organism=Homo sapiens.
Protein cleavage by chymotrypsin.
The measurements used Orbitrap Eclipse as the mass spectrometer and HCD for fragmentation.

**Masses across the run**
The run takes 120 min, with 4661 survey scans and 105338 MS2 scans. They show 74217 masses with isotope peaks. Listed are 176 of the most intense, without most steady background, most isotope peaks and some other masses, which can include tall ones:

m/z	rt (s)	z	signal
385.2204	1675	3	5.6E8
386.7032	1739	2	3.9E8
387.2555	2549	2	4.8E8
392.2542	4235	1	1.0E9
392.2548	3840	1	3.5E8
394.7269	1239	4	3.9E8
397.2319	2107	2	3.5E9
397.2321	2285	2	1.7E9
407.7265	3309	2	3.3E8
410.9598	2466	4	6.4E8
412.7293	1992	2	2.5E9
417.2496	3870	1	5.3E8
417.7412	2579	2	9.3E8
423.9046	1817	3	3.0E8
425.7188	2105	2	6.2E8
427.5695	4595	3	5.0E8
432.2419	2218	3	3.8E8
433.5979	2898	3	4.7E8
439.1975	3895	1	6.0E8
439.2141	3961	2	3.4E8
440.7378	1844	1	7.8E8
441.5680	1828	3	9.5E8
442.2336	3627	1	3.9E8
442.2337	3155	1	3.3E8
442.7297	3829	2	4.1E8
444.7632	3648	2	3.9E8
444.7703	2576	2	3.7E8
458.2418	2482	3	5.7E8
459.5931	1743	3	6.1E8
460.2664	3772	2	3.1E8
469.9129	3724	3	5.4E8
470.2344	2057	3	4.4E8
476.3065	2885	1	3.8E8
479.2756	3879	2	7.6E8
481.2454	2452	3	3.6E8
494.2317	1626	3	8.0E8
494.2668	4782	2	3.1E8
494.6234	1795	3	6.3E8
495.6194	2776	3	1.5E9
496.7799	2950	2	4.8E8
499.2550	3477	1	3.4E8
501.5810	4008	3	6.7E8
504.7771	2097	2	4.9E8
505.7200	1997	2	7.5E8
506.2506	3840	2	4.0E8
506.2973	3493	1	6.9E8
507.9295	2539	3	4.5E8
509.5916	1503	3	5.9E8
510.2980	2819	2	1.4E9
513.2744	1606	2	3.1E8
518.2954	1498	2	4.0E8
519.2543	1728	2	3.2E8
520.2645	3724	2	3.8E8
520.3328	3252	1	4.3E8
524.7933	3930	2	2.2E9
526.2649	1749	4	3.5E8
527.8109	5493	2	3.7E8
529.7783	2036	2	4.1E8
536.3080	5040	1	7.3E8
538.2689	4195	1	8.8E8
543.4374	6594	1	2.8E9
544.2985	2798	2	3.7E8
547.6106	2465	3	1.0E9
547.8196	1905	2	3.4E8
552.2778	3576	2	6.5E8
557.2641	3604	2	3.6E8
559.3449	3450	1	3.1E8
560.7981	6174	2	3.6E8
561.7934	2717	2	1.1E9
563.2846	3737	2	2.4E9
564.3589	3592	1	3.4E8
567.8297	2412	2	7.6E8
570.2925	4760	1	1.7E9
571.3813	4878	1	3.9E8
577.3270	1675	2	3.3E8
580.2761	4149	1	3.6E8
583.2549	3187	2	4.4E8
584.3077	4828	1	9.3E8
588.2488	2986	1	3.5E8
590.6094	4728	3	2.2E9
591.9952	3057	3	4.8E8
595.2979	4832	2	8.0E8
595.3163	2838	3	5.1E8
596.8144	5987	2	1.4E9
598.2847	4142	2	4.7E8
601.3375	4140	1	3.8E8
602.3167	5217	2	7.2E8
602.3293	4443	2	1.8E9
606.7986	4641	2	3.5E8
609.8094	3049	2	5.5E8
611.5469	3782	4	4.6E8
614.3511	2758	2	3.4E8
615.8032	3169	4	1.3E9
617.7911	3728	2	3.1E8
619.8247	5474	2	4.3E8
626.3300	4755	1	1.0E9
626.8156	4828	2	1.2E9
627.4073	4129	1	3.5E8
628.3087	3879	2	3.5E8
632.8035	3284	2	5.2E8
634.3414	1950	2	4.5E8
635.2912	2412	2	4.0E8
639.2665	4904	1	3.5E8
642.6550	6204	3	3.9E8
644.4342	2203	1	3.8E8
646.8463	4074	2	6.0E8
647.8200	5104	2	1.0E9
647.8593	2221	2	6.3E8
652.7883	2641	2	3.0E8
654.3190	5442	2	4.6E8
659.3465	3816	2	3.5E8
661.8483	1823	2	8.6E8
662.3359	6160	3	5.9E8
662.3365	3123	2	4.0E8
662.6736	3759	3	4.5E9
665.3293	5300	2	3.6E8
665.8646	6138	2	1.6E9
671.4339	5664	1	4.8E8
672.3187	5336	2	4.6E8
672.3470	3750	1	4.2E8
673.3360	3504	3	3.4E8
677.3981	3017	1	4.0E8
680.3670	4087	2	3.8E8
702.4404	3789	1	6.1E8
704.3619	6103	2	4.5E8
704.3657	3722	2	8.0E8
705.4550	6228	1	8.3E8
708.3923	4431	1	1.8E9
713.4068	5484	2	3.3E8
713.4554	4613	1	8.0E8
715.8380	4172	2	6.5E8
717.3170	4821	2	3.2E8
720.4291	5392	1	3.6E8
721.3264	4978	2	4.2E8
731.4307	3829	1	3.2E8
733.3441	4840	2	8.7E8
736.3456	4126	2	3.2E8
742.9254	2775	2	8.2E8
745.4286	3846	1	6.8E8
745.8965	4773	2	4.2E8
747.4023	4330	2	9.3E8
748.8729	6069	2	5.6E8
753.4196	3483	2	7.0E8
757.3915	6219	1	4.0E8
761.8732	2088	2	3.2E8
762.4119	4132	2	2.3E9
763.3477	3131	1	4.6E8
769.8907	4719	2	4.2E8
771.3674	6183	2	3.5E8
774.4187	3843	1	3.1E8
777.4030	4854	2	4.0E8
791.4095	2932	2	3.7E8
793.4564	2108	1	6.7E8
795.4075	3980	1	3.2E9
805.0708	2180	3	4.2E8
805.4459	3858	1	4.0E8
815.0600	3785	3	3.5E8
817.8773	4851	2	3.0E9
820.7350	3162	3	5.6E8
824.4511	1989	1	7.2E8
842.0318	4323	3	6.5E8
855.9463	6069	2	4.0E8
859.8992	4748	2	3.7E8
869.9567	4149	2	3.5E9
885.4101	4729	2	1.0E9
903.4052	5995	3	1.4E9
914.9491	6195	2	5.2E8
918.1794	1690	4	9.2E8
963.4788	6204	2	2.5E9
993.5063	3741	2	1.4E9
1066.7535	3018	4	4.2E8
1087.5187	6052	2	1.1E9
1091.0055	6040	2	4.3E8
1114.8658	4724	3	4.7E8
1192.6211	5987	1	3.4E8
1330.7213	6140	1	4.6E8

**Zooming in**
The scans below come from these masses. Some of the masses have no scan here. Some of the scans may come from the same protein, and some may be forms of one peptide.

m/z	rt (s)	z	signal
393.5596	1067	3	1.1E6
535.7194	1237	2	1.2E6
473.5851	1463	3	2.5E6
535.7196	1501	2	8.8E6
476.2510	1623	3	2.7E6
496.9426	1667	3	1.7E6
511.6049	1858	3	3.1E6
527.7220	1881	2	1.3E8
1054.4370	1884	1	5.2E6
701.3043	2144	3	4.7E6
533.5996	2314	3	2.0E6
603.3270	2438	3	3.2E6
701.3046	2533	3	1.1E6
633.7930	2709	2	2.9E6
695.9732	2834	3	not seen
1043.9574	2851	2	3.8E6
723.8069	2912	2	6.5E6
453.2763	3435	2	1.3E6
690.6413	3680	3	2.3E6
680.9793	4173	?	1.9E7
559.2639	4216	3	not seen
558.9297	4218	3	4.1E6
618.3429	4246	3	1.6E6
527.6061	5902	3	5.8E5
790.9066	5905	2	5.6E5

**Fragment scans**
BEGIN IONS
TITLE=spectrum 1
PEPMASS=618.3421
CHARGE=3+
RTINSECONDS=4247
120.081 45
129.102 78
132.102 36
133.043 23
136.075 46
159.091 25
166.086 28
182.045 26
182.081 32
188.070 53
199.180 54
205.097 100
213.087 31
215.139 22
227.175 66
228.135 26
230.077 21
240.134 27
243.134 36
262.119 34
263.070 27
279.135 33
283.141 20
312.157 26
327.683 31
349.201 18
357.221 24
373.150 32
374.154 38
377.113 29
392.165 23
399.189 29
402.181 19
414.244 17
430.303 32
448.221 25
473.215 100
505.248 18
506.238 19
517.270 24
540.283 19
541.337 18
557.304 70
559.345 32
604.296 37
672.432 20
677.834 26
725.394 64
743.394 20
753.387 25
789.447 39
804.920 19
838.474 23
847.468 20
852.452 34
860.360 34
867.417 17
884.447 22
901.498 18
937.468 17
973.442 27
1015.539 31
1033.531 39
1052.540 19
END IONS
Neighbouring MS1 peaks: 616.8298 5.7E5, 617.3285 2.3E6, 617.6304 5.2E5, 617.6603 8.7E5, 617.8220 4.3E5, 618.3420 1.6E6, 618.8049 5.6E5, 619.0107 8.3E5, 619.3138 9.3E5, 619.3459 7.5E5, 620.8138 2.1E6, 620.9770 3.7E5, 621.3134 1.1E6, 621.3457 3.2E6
Best match: IKNSNPALNDNLEKGLL 0.98
From: Chloride intracellular channel protein 1 (CLIC1, O00299)
Interpreted peaks:
y1 132.102
y2-H2O 227.175
internal NPA 283.141
b6++ 327.683
y4 430.303
y5-H2O 541.337
b5 557.304
y5 559.345
y6 672.432
b7 725.394
b15++ 804.920
b8 838.474
b16-H2O++ 852.452
y8 901.498
y9 1015.539

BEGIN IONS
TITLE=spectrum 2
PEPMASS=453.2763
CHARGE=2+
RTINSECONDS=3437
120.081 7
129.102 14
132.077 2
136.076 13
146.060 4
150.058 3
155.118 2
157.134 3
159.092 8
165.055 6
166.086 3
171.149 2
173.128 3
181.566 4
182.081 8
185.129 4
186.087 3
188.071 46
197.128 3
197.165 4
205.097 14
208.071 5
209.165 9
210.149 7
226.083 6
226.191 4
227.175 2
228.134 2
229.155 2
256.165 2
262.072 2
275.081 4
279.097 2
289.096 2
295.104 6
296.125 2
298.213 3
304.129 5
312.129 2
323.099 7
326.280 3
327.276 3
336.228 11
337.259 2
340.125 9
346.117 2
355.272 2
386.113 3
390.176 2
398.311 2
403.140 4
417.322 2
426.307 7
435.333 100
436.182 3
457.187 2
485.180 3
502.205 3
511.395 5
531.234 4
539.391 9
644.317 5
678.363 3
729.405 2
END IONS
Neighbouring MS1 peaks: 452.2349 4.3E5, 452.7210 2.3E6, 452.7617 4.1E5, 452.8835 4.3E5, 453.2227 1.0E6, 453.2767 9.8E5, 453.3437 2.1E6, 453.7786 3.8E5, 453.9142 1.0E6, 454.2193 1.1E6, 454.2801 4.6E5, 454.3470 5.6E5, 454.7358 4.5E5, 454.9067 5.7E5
Best match: KIIAIANY 0.90
From: Gamma-interferon-inducible protein 16 (IFI16, Q16666)
Interpreted peaks:
immonium Y 136.076
y1 182.081
y2-NH3 279.097
y2 296.125
a3 327.276
b3-H2O 337.259
b3 355.272
a4 398.311
b4 426.307
a5 511.395
b5 539.391

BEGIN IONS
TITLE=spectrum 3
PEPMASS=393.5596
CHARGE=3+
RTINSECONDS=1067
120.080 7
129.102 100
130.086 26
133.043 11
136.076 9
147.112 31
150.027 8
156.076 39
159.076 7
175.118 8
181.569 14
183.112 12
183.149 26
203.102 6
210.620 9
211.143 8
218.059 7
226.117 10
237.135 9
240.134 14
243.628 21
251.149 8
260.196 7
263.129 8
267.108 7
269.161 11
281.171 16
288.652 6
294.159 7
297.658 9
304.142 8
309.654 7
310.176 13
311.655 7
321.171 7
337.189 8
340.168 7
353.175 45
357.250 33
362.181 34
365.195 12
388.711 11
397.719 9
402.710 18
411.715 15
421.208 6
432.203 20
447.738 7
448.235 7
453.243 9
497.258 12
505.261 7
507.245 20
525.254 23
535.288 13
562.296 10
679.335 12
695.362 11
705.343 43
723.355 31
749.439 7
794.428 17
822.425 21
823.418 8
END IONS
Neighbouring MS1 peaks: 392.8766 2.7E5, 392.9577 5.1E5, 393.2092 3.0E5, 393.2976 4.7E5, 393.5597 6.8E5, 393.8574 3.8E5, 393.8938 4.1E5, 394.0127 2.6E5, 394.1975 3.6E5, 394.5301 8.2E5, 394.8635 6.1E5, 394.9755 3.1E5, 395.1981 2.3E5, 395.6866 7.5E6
Best match: HRSGSPTVPIK 0.99
From: Calcium/calmodulin-dependent protein kinase type II subunit delta (CAMK2D, Q13557)
Interpreted peaks:
y1-H2O 129.102
y1-NH3 130.086
y1 147.112
y2 260.196
b5++ 263.129
b6++ 311.655
b7-H2O++ 353.175
y3 357.250
b7++ 362.181
b8-H2O++ 402.710
b8++ 411.715
a5 497.258
b5-H2O 507.245
b5 525.254
a7 695.362
b7-H2O 705.343
b7 723.355
a8 794.428
b8 822.425

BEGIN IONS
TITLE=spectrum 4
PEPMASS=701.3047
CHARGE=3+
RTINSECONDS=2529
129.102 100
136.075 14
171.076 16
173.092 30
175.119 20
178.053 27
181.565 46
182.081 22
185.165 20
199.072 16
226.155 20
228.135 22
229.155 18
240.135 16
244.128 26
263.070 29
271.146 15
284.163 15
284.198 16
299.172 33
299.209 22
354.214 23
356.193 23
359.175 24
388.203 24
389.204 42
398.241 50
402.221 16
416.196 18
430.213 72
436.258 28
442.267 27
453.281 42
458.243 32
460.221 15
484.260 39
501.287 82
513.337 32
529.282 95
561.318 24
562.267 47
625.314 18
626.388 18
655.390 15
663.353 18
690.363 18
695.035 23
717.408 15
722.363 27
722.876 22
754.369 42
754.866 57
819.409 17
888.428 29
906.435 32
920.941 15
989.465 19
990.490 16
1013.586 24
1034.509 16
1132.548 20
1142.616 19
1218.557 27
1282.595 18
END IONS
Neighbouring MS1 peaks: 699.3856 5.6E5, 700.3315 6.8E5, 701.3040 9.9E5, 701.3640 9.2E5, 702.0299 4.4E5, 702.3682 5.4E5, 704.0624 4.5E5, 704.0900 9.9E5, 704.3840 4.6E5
Best match: M[+15.9949]DGSGMPKTM[+15.9949]QSEETRVW 0.65 / MDGSGM[+15.9949]PKTM[+15.9949]QSEETRVW 0.20
The site of the modification is ambiguous.
From: Calcium/calmodulin-dependent protein kinase type II subunit delta (CAMK2D, Q13557)
Interpreted peaks (top candidate):
b2-CH4SO 199.072
b2 263.070
y4 561.318
y5 690.363
y12++ 754.369
y12++ M+1 754.866
y6 819.409
y7-H2O 888.428
y7 906.435
y8 1034.509
y10 1282.595

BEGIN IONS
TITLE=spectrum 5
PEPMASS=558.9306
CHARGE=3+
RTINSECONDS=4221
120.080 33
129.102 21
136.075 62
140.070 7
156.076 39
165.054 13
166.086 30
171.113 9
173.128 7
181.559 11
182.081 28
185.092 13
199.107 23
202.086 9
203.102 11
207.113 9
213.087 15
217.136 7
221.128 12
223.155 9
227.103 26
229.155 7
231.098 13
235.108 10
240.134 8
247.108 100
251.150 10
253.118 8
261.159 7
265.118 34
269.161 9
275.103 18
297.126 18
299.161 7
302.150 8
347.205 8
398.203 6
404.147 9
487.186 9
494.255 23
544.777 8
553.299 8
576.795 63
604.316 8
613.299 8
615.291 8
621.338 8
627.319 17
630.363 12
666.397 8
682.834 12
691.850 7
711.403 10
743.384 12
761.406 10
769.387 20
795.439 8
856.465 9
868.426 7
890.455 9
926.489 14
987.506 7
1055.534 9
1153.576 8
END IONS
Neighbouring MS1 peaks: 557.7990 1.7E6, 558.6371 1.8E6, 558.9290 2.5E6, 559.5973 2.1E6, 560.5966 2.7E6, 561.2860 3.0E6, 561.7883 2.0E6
Best match: EYETPEMEKKIMF 0.99
From: Gamma-interferon-inducible protein 16 (IFI16, Q16666)
Interpreted peaks:
immonium F 120.080
immonium Y 136.075
y1 166.086
a2 265.118
b2-H2O 275.103
y2 297.126
b3-H2O 404.147
internal PEME 487.186
y9++ 576.795
y10++ 627.319
y5 666.397
y11-H2O++ 682.834
y11++ 691.850
y6 795.439
y7 926.489
y8 1055.534

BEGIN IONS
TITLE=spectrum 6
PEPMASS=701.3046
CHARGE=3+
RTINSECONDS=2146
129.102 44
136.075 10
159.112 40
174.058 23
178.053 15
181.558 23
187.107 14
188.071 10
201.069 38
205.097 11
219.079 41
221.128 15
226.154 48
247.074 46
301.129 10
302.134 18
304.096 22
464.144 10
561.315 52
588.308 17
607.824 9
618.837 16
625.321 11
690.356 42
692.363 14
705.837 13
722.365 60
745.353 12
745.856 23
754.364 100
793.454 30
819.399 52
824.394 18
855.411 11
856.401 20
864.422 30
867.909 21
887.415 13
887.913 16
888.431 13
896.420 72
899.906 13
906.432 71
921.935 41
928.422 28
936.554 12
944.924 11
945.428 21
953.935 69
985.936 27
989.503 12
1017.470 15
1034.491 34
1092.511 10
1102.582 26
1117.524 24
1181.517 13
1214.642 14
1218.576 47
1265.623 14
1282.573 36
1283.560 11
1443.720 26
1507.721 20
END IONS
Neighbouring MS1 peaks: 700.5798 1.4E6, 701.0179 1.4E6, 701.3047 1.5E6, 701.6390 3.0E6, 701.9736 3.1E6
Best match: MDGSGM[+15.9949]PKTM[+15.9949]QSEETRVW 0.99
From: Calcium/calmodulin-dependent protein kinase type II subunit delta (CAMK2D, Q13557)
Interpreted peaks:
y1 205.097
a2 219.079
internal PK 226.154
b2 247.074
b3 304.096
y4 561.315
y5 690.356
y11++ 705.837
y12-CH4SO++ 722.365
y12-H2O++ 745.353
y12-NH3++ 745.856
y12++ 754.364
y6 819.399
y14-CH4SO++ 824.394
y14++ 856.401
y15-CH4SO++ 867.909
y16-CH4SO++ 896.420
y15++ 899.906
y7 906.432
y16++ 928.422
y17-CH4SO++ 953.935
y17++ 985.936
y8-NH3 1017.470
y8 1034.491
y9-CH4SO 1117.524
y9 1181.517
y10-CH4SO 1218.576
y10 1282.573
y12-CH4SO 1443.720
y12 1507.721

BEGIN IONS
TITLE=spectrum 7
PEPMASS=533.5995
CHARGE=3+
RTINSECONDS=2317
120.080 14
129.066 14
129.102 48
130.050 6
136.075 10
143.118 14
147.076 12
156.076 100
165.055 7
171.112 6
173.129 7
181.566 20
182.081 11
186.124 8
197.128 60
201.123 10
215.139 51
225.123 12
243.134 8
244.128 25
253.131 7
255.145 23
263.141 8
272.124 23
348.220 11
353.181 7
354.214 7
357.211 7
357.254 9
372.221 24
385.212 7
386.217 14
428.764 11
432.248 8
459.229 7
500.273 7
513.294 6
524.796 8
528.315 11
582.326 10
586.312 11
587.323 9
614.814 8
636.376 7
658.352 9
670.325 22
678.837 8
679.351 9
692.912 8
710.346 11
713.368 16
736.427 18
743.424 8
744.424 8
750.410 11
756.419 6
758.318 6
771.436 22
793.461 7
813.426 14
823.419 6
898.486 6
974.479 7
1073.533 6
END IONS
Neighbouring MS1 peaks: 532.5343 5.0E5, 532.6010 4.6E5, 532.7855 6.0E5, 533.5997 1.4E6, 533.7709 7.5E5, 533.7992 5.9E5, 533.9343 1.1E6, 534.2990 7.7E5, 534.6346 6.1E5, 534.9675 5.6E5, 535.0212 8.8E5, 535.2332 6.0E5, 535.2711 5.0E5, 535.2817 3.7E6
Best match: EIQDNTGKMEVVVH 0.99
From: Gamma-interferon-inducible protein 16 (IFI16, Q16666)
Interpreted peaks:
y1 156.076
a2 215.139
b2-H2O 225.123
b2 243.134
y2 255.145
b3-H2O 353.181
y3 354.214
internal MEVV 459.229
y9++ 500.273
y5 582.326
y11++ 614.814
y12-NH3++ 670.325
y12++ 678.837
y6 713.368
b7 758.318
y8 898.486

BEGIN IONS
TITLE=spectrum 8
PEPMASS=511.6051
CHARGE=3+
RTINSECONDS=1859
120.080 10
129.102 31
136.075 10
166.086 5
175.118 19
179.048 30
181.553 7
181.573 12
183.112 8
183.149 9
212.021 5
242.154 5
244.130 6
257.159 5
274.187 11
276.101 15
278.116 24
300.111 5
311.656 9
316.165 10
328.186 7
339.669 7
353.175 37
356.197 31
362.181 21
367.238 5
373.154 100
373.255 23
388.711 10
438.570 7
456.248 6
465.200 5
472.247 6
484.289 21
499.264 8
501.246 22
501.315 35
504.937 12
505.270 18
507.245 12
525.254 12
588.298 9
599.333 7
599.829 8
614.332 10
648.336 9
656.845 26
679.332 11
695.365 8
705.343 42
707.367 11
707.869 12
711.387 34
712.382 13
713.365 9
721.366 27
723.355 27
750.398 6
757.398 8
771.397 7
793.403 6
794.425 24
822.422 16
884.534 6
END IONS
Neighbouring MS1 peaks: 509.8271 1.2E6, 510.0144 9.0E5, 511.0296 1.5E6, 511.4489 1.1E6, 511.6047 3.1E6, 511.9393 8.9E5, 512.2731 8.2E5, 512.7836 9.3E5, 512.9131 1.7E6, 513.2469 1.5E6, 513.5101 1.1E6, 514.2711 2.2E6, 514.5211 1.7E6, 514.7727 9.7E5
Relative to scan 3, this peptide measures about 354.14 Da heavier. Recurring here: that scan's b5, b6++, b7, b7++ and b8. Shifted by that mass: that scan's y1 to 501.246 (y4 here), y2 to 614.332 (y5 here), y3 to 711.387 (y6 here).
Best match: HRSGSPTVPIKPPC[+57.0215] 0.99
From: Calcium/calmodulin-dependent protein kinase type II subunit delta (CAMK2D, Q13557)
Interpreted peaks:
y1 179.048
y2 276.101
b6++ 311.656
b7-H2O++ 353.175
y6++ 356.197
b7++ 362.181
y3 373.154
y4 501.246
b5-H2O 507.245
b5 525.254
y5 614.332
b7-H2O 705.343
y6 711.387
b7 723.355
a8 794.425
b8 822.422

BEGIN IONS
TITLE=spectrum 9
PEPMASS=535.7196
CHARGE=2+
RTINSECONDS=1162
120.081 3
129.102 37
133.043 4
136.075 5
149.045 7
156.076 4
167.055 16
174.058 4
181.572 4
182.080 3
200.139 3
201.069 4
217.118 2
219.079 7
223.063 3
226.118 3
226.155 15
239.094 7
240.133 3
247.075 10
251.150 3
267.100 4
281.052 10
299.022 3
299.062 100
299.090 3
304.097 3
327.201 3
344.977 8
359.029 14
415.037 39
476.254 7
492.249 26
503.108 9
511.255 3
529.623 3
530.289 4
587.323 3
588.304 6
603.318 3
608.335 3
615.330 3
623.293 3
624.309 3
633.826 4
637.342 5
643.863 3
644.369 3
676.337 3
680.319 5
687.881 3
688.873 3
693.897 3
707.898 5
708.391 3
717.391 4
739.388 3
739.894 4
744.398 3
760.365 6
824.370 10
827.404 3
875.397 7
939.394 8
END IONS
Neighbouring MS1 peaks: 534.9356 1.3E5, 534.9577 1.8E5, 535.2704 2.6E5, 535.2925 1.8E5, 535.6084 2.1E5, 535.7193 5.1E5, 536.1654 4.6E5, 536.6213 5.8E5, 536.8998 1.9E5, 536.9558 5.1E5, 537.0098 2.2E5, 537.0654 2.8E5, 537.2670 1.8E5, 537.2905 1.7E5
Best match: MDGSGMPKTM[+15.9949] 0.40 / MDGSGM[+15.9949]PKTM 0.40 / MDGSGMP[+15.9949]KTM 0.15
The site of the modification is ambiguous.
From: Calcium/calmodulin-dependent protein kinase type II subunit delta (CAMK2D, Q13557)
Interpreted peaks (top candidate):
a2 219.079
b2 247.075
y2 267.100
b3 304.097
y4 492.249
y5 623.293
y6 680.319
y8-CH4SO 760.365
y8 824.370
y9-CH4SO 875.397
y9 939.394

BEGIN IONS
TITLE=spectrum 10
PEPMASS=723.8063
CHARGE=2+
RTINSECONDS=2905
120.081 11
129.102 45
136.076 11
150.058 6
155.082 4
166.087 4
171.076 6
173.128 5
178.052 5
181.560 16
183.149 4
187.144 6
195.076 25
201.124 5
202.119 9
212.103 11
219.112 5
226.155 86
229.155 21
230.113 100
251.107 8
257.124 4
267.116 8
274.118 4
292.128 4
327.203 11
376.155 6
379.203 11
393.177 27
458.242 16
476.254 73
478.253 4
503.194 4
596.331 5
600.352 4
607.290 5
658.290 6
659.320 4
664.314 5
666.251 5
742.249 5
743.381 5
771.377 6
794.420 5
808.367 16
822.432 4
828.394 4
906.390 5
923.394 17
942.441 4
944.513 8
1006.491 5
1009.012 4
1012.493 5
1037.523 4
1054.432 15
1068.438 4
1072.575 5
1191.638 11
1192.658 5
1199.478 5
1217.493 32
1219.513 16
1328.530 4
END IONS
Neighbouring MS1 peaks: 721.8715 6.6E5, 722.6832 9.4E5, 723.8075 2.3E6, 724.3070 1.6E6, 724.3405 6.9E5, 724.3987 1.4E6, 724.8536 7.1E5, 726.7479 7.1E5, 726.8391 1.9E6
Best match: TQYMDGSGMPKTM 0.99
From: Calcium/calmodulin-dependent protein kinase type II subunit delta (CAMK2D, Q13557)
Interpreted peaks:
immonium Y 136.076
y1 150.058
a2 202.119
b2-H2O 212.103
internal PK 226.155
b2 230.113
y2 251.107
internal QY 292.128
internal PKT 327.203
b3-NH3 376.155
y3 379.203
b3 393.177
y4-H2O 458.242
y4 476.254
y5 607.290
y6 664.314
y8 808.367
y9 923.394
y10 1054.432
y11-H2O 1199.478
y11 1217.493
y12-NH3 1328.530

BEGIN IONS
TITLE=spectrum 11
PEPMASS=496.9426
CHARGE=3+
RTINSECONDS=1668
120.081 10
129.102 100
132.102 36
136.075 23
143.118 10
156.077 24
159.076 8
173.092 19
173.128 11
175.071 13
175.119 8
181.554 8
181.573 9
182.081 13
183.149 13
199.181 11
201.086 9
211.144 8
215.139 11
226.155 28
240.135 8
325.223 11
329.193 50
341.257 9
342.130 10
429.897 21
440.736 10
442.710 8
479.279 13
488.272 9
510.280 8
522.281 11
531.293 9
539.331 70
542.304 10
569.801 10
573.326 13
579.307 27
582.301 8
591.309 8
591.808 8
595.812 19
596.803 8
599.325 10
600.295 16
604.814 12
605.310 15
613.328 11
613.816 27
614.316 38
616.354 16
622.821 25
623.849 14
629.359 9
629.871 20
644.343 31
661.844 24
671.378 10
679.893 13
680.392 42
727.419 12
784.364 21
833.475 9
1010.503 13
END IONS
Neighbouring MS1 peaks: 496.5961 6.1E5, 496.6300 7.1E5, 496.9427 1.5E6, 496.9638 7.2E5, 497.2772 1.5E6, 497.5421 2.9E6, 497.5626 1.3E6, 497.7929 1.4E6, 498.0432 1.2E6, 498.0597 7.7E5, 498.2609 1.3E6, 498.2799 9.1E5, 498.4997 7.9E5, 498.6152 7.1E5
Best match: VGRTGAGKSATGNSIL 0.90
From: GTPase IMAP family member 1 (GIMAP1, Q8WWP7)
Interpreted peaks:
a2 129.102
y1 132.102
b12++ 522.281
b6 542.304
b13++ 579.307
b7-NH3 582.301
b7 599.325
b14-H2O++ 613.816
b14-H2O++ M+1 614.316
b14++ 622.821
b8 727.419

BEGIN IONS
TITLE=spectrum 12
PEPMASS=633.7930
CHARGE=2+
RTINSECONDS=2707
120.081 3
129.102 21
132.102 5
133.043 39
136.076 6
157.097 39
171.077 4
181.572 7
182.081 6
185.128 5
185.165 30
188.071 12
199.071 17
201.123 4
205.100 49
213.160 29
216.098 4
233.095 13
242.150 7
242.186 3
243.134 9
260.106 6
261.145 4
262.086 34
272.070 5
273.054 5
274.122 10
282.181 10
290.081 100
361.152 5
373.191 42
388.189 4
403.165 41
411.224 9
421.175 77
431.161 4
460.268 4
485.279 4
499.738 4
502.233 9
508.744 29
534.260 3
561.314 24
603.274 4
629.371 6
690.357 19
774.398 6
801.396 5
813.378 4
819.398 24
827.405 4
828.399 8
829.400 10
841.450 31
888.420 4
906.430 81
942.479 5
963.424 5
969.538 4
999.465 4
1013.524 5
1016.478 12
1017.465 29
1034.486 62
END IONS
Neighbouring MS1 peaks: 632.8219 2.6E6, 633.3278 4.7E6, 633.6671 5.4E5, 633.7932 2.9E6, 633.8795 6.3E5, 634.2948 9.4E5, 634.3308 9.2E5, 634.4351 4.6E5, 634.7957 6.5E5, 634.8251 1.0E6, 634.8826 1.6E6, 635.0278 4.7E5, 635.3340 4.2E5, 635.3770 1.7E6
Relative to scan 6, this peptide measures about 835.32 Da lighter. Shared peaks include that scan's y1, y4, y5, y6, y7 and y8.
Best match: TMQSEETRVW 0.99
From: Calcium/calmodulin-dependent protein kinase type II subunit delta (CAMK2D, Q13557)
Interpreted peaks:
y1 205.100
b2 233.095
b3 361.152
b4-NH3 431.161
y3 460.268
y8-H2O++ 508.744
y4 561.314
y5 690.357
y6-H2O 801.396
y6 819.398
y7-H2O 888.420
y7 906.430
b8 963.424
y8-H2O 1016.478
y8-NH3 1017.465
y8 1034.486

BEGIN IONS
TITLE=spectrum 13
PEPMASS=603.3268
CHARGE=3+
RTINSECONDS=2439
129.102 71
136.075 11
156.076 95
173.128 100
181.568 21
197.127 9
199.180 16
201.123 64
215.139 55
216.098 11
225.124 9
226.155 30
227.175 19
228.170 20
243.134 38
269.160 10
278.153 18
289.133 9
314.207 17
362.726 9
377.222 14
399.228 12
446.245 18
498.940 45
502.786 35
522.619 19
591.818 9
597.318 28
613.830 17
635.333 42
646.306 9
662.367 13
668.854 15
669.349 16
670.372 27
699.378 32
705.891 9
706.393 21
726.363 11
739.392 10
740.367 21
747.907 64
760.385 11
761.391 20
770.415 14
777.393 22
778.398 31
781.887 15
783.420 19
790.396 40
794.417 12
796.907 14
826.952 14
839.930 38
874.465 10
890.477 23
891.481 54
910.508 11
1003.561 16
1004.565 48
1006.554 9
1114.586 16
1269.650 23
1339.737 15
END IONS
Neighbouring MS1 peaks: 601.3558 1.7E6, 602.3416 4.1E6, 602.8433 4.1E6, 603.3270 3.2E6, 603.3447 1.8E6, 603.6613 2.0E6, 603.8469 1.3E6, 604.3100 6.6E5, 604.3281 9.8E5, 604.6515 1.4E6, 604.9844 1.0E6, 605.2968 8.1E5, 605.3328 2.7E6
Best match: ELAPKSGNTGELRSVIH 0.99
From: Gamma-interferon-inducible protein 16 (IFI16, Q16666)
Interpreted peaks:
y1 156.076
a2 215.139
b2-H2O 225.124
b2 243.134
y2 269.160
y6++ 362.726
y14+++ 498.940
y15+++ 522.619
y11++ 591.818
precursor-H2O+++ 597.318
y12++ 635.333
b13-NH3++ 668.854
y13++ 699.378
y14-NH3++ 739.392
y14++ 747.907
b15++ 770.415
y15++ 783.420
b16++ 826.952
y8 910.508
y12 1269.650

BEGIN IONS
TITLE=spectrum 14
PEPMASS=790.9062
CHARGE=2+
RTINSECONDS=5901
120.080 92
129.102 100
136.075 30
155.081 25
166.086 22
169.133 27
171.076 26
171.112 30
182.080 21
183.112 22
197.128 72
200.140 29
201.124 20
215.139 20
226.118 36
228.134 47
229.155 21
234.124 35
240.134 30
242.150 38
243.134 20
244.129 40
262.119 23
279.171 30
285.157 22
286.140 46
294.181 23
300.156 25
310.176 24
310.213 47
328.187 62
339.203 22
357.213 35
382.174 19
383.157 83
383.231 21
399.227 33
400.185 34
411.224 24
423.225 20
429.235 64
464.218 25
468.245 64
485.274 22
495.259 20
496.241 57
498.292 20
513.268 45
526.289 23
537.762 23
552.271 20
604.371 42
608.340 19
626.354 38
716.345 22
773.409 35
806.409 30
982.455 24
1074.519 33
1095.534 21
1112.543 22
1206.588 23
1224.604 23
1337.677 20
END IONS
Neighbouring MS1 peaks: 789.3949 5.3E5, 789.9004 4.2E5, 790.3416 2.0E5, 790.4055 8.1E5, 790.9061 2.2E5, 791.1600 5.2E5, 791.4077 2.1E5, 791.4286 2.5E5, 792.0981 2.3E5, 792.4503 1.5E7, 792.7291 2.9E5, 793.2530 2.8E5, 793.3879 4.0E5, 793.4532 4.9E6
Best match: DKIQIADLMEEKF via the M+1 peak 0.99
From: Gamma-interferon-inducible protein 16 (IFI16, Q16666) (or a close relative)
Interpreted peaks:
immonium F 120.080
y1 166.086
b2-H2O 226.118
b2 244.129
y2 294.181
internal IAD 300.156
b3-H2O 339.203
b3 357.213
y3 423.225
b4-NH3 468.245
b4 485.274
y4 552.271
y8 982.455
y9 1095.534

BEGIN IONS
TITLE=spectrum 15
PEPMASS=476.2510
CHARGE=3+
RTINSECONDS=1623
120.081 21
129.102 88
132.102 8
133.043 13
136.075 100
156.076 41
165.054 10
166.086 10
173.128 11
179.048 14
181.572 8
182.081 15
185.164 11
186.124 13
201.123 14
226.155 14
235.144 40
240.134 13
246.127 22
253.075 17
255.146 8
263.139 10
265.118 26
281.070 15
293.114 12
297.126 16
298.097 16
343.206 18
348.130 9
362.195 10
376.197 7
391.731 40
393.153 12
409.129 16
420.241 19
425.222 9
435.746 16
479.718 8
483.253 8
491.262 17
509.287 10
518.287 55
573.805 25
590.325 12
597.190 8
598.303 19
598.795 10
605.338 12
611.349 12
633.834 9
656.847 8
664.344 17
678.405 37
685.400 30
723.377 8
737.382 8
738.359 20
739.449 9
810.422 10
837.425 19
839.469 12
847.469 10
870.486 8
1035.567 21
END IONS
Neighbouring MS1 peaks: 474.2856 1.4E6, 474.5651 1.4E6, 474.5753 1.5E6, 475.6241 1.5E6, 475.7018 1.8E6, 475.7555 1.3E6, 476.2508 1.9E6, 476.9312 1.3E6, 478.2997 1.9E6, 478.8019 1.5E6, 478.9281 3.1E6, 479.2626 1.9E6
Best match: VYEPKEQKKMF 0.99
From: Gamma-interferon-inducible protein 16 (IFI16, Q16666)
Interpreted peaks:
immonium F 120.081
immonium Y 136.075
y1 166.086
a2 235.144
b2 263.139
y2 297.126
y3 425.222
y8-H2O++ 509.287
y8++ 518.287
y9-H2O++ 573.805
internal PKEQK 611.349
y10++ 664.344
internal PKEQKK 739.449
y6 810.422
y8 1035.567

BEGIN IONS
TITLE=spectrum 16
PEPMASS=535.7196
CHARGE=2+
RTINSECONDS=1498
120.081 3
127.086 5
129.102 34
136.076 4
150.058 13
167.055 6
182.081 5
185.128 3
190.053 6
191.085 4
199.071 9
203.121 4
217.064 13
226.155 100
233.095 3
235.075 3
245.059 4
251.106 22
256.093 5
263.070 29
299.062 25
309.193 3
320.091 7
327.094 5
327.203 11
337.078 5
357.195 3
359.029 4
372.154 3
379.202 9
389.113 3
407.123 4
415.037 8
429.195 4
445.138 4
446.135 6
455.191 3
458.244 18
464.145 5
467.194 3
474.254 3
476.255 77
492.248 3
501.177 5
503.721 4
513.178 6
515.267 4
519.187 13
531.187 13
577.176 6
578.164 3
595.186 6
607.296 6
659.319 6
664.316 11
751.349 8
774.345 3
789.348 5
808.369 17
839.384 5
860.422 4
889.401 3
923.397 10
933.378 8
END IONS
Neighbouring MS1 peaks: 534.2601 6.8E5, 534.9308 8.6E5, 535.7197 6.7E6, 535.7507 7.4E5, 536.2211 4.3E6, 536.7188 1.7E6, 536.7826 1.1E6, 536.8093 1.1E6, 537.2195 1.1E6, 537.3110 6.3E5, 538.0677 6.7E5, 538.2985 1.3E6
Compared with scan 10, the neutral mass is about 376.17 Da lighter. Shared peaks include scan 10's y1, y2, y3, y4, y5, y6, y8 and y9.
Best match: M[+15.9949]DGSGMPKTM 0.99
From: Calcium/calmodulin-dependent protein kinase type II subunit delta (CAMK2D, Q13557)
Interpreted peaks:
y1 150.058
b2-CH4SO 199.071
internal PK 226.155
y2-H2O 233.095
a2 235.075
b2-H2O 245.059
y2 251.106
b3-CH4SO 256.093
b2 263.070
internal PKT-H2O 309.193
b3 320.091
internal PKT 327.203
internal MPK 357.195
y3 379.202
b4-H2O 389.113
b4 407.123
b5-H2O 446.135
y4-H2O 458.244
b5 464.145
y4 476.255
precursor-CH4SO++ 503.721
b6-CH4SO 531.187
b6-H2O 577.176
b6 595.186
y5 607.296
y6 664.316
y7 751.349
y8 808.369
y9 923.397

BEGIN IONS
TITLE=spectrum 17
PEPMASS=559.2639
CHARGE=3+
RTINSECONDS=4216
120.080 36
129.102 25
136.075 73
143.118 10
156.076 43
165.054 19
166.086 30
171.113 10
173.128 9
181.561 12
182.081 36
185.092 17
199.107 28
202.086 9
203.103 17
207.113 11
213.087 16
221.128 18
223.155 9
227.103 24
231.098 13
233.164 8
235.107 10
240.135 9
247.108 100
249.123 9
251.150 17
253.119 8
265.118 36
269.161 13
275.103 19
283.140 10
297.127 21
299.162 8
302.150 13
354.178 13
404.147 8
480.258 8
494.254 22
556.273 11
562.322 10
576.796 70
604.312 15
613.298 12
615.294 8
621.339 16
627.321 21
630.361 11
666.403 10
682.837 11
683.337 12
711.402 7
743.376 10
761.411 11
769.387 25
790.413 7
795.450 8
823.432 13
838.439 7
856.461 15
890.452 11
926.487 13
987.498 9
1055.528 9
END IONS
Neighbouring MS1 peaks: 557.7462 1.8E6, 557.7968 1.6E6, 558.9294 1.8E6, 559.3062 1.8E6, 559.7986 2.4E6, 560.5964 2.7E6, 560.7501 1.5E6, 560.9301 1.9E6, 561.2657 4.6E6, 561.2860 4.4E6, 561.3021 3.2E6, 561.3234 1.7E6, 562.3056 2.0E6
Best match: EYETPEMEKKIMF via the M+1 peak 0.99
From: Gamma-interferon-inducible protein 16 (IFI16, Q16666)
Interpreted peaks:
immonium F 120.080
immonium Y 136.075
y1 166.086
a2 265.118
b2-H2O 275.103
y2 297.127
b3-H2O 404.147
y9++ 576.796
y10++ 627.321
y5 666.403
y11-H2O++ 682.837
y11-H2O++ M+1 683.337
internal PEMEKK 743.376
y6 795.450
y7 926.487
y8 1055.528

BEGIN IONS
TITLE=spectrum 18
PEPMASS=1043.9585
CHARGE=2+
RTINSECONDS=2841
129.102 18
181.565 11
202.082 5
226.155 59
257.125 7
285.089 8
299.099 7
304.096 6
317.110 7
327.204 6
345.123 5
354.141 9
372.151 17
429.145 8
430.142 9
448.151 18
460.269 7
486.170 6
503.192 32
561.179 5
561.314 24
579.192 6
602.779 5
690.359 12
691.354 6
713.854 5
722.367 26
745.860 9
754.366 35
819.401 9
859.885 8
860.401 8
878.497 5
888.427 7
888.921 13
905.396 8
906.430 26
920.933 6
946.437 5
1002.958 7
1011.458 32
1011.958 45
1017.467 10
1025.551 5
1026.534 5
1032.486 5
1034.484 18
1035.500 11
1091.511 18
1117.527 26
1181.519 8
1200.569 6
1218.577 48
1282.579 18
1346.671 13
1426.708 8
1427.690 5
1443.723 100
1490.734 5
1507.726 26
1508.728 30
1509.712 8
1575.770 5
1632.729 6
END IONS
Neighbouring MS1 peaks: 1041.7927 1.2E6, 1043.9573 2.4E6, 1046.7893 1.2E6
Best match: MDGSGMPKTM[+15.9949]QSEETRVW via the M+1 peak 0.99
From: Calcium/calmodulin-dependent protein kinase type II subunit delta (CAMK2D, Q13557)
Interpreted peaks:
internal GSG 202.082
b3 304.096
internal DGSG 317.110
internal PKT 327.204
b5-H2O 430.142
b5 448.151
y3 460.269
b6-H2O 561.179
y4 561.314
b6 579.192
y5 690.359
y12-CH4SO++ 722.367
y12-NH3++ 745.860
y12++ 754.366
y6 819.401
y7-H2O 888.427
b9 905.396
y7 906.430
precursor-CH4SO++ 1011.458
precursor-CH4SO++ M+1 1011.958
y8-NH3 1017.467
y8 1034.484
y9-CH4SO 1117.527
y9 1181.519
y10-CH4SO 1218.577
y10 1282.579
y11-CH4SO 1346.671
y12-CH4SO 1443.723
y12 1507.726
y12 M+1 1508.728

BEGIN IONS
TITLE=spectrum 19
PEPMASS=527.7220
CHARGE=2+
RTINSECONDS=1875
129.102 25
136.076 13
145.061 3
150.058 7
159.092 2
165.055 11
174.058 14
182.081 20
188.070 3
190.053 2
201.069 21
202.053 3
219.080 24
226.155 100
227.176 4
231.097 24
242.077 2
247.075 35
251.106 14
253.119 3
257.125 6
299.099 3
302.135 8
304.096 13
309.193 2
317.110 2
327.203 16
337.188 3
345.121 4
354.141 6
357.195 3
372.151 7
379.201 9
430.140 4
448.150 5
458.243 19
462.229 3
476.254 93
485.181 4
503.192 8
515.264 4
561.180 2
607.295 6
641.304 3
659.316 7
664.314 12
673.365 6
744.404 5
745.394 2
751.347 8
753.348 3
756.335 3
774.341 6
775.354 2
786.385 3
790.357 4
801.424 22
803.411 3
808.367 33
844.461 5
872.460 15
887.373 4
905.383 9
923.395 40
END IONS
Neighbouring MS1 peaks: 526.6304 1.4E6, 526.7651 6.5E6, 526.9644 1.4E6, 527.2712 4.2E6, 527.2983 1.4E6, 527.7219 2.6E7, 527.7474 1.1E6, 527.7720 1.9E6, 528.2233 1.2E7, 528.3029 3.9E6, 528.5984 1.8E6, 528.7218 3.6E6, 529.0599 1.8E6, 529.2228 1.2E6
Compared with scan 16, the neutral mass is about 16.00 Da lighter. Recurring here: scan 16's y2, y3, y4, y5, y6, y7, y8 and y9. Moved by the same mass: scan 16's b2 to 247.075, b3 to 304.096, b5 to 448.150.
Best match: MDGSGMPKTM 0.99
From: Calcium/calmodulin-dependent protein kinase type II subunit delta (CAMK2D, Q13557)
Interpreted peaks:
internal GS 145.061
y1 150.058
a2 219.080
internal PK 226.155
b2 247.075
y2 251.106
b3 304.096
internal PKT-H2O 309.193
internal DGSG 317.110
internal PKT 327.203
internal MPK 357.195
y3 379.201
b5-H2O 430.140
b5 448.150
y4-H2O 458.243
y4 476.254
b6-H2O 561.180
y5 607.295
y6 664.314
y7 751.347
y8-H2O 790.357
y8 808.367
b9-H2O 887.373
b9 905.383
y9 923.395

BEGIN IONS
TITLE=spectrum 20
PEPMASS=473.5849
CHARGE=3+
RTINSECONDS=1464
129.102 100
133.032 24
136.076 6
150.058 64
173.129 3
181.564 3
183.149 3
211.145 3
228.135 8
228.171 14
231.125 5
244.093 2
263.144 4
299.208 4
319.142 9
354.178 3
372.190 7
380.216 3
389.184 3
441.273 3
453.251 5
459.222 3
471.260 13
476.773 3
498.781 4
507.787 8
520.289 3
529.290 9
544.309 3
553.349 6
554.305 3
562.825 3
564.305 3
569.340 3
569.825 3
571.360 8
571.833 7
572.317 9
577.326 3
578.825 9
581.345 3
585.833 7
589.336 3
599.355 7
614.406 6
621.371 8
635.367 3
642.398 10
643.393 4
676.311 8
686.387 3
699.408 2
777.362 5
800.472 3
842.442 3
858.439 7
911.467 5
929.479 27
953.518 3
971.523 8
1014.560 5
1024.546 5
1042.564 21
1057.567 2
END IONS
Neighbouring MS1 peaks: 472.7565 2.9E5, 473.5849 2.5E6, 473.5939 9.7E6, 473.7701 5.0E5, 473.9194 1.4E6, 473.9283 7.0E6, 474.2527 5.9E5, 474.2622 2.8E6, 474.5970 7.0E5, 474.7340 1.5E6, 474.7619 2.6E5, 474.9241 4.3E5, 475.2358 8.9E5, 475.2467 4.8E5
Best match: LRISTATGDGKHY 0.90
From: Guanine nucleotide-binding protein G(olf) subunit alpha (GNAL, P38405)
Interpreted peaks:
immonium Y 136.076
y2 319.142
y7++ 389.184
b5-H2O 553.349
b5 571.360
a6 614.406
b6 642.398
y6 676.311
y7 777.362
b8 800.472

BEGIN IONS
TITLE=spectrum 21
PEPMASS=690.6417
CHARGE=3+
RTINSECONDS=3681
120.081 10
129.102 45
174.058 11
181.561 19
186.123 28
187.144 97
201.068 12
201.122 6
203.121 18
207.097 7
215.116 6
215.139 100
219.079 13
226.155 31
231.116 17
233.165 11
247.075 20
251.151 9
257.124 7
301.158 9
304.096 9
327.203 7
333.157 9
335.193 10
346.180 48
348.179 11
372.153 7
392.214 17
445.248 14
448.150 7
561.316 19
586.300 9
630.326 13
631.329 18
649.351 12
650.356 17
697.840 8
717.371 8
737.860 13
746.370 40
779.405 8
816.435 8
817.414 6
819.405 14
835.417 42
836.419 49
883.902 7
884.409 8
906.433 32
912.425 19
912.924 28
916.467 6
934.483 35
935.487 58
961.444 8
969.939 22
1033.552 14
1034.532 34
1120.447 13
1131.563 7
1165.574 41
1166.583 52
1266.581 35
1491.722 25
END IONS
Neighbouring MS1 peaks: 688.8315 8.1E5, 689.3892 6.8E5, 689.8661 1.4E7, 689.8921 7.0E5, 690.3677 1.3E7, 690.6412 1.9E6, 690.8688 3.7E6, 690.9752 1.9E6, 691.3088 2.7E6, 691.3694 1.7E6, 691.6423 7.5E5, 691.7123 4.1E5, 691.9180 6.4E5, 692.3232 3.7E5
Relative to scan 6, the neutral mass is about 31.99 Da lighter. The peaks in common include that scan's b2, b3, y4, y6 and y7. Shifted by that mass, divided by the ion's charge: that scan's y16++ to 912.425, y17++ to 969.939.
Best match: MDGSGMPKTMQSEETRVW 0.99
From: Calcium/calmodulin-dependent protein kinase type II subunit delta (CAMK2D, Q13557)
Interpreted peaks:
a2 219.079
b2 247.075
b3 304.096
internal PKT 327.203
b5 448.150
y4 561.316
internal PKTMQ 586.300
y11++ 697.840
y12-NH3++ 737.860
y12++ 746.370
y6 819.405
y7 906.433
y16++ 912.425
y16++ M+1 912.924
y17++ 969.939
y10 1266.581
y12 1491.722

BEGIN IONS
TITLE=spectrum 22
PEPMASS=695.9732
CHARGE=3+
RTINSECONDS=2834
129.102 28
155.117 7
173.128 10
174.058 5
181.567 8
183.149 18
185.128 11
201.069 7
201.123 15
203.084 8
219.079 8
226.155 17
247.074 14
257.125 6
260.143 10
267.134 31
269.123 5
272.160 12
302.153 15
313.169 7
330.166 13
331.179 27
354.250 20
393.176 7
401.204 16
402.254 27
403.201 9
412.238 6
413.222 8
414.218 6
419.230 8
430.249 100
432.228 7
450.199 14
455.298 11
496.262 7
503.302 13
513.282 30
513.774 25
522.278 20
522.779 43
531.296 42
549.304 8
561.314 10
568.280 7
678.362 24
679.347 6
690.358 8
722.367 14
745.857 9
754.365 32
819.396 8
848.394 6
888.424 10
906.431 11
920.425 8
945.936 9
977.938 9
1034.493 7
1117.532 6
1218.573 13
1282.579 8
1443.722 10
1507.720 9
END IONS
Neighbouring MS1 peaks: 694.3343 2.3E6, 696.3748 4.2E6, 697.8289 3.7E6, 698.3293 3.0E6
Against scan 6, the neutral mass is about 15.99 Da lighter. Shared peaks include that scan's y4, y5, y6, y7, y8, y10, y12 and y12++. Shifted by that mass, divided by the ion's charge: that scan's y14++ to 848.394, y16++ to 920.425, y17++ to 977.938.
Best match: MDGSGMPKTM[+15.9949]QSEETRVW 0.99
From: Calcium/calmodulin-dependent protein kinase type II subunit delta (CAMK2D, Q13557)
Interpreted peaks:
a2 219.079
b2 247.074
y6-H2O++ 401.204
y4 561.314
y5 690.358
y12-CH4SO++ 722.367
y12-NH3++ 745.857
y12++ 754.365
y6 819.396
y14++ 848.394
y7-H2O 888.424
y7 906.431
y16++ 920.425
y17-CH4SO++ 945.936
y17++ 977.938
y8 1034.493
y9-CH4SO 1117.532
y10-CH4SO 1218.573
y10 1282.579
y12-CH4SO 1443.722
y12 1507.720

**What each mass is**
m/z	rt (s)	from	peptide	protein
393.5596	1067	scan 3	HRSGSPTVPIK	CAMK2D
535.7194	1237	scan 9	MDGSGMPKTM[+15.9949] (site uncertain)	CAMK2D
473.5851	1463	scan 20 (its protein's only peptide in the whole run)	LRISTATGDGKHY	GNAL (rests on one peptide)
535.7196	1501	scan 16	M[+15.9949]DGSGMPKTM	CAMK2D
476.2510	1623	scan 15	VYEPKEQKKMF	IFI16
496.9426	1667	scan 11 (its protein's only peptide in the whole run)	VGRTGAGKSATGNSIL	GIMAP1 (rests on one peptide)
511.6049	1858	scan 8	HRSGSPTVPIKPPC[+57.0215]	CAMK2D
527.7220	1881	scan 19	MDGSGMPKTM	CAMK2D
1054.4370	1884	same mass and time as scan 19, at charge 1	MDGSGMPKTM	CAMK2D
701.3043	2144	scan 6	MDGSGM[+15.9949]PKTM[+15.9949]QSEETRVW	CAMK2D
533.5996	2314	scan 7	EIQDNTGKMEVVVH	IFI16
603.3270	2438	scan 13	ELAPKSGNTGELRSVIH	IFI16
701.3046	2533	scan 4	M[+15.9949]DGSGMPKTM[+15.9949]QSEETRVW (site uncertain)	CAMK2D
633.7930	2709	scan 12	TMQSEETRVW	CAMK2D
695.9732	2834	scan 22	MDGSGMPKTM[+15.9949]QSEETRVW	CAMK2D
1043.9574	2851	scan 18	MDGSGMPKTM[+15.9949]QSEETRVW via the M+1 peak	CAMK2D
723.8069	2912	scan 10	TQYMDGSGMPKTM	CAMK2D
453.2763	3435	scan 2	KIIAIANY	IFI16
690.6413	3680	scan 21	MDGSGMPKTMQSEETRVW	CAMK2D
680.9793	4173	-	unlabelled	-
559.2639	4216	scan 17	EYETPEMEKKIMF via the M+1 peak	IFI16
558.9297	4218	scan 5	EYETPEMEKKIMF	IFI16
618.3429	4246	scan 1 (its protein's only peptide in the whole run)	IKNSNPALNDNLEKGLL	CLIC1 (rests on one peptide)
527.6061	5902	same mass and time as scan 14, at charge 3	DKIQIADLMEEKF via the M+1 peak	IFI16 (or a close relative)
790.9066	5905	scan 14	DKIQIADLMEEKF via the M+1 peak	IFI16 (or a close relative)

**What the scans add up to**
- Scans 2, 5, 7, 13, 14, 15 and 17: 6 peptides of Gamma-interferon-inducible protein 16 (IFI16, Q16666). These scans cover residues 44-56, 217-229, 590-600, 628-635, 706-719 and 739-755 of its 785 residues. 1 of the peptides could also come from a close relative.
- Scans 3, 4, 6, 8, 9, 10, 12, 16, 18, 19, 21 and 22: 6 peptides of Calcium/calmodulin-dependent protein kinase type II subunit delta (CAMK2D, Q13557). These scans cover residues 435-455 and 468-481 of its 499 residues.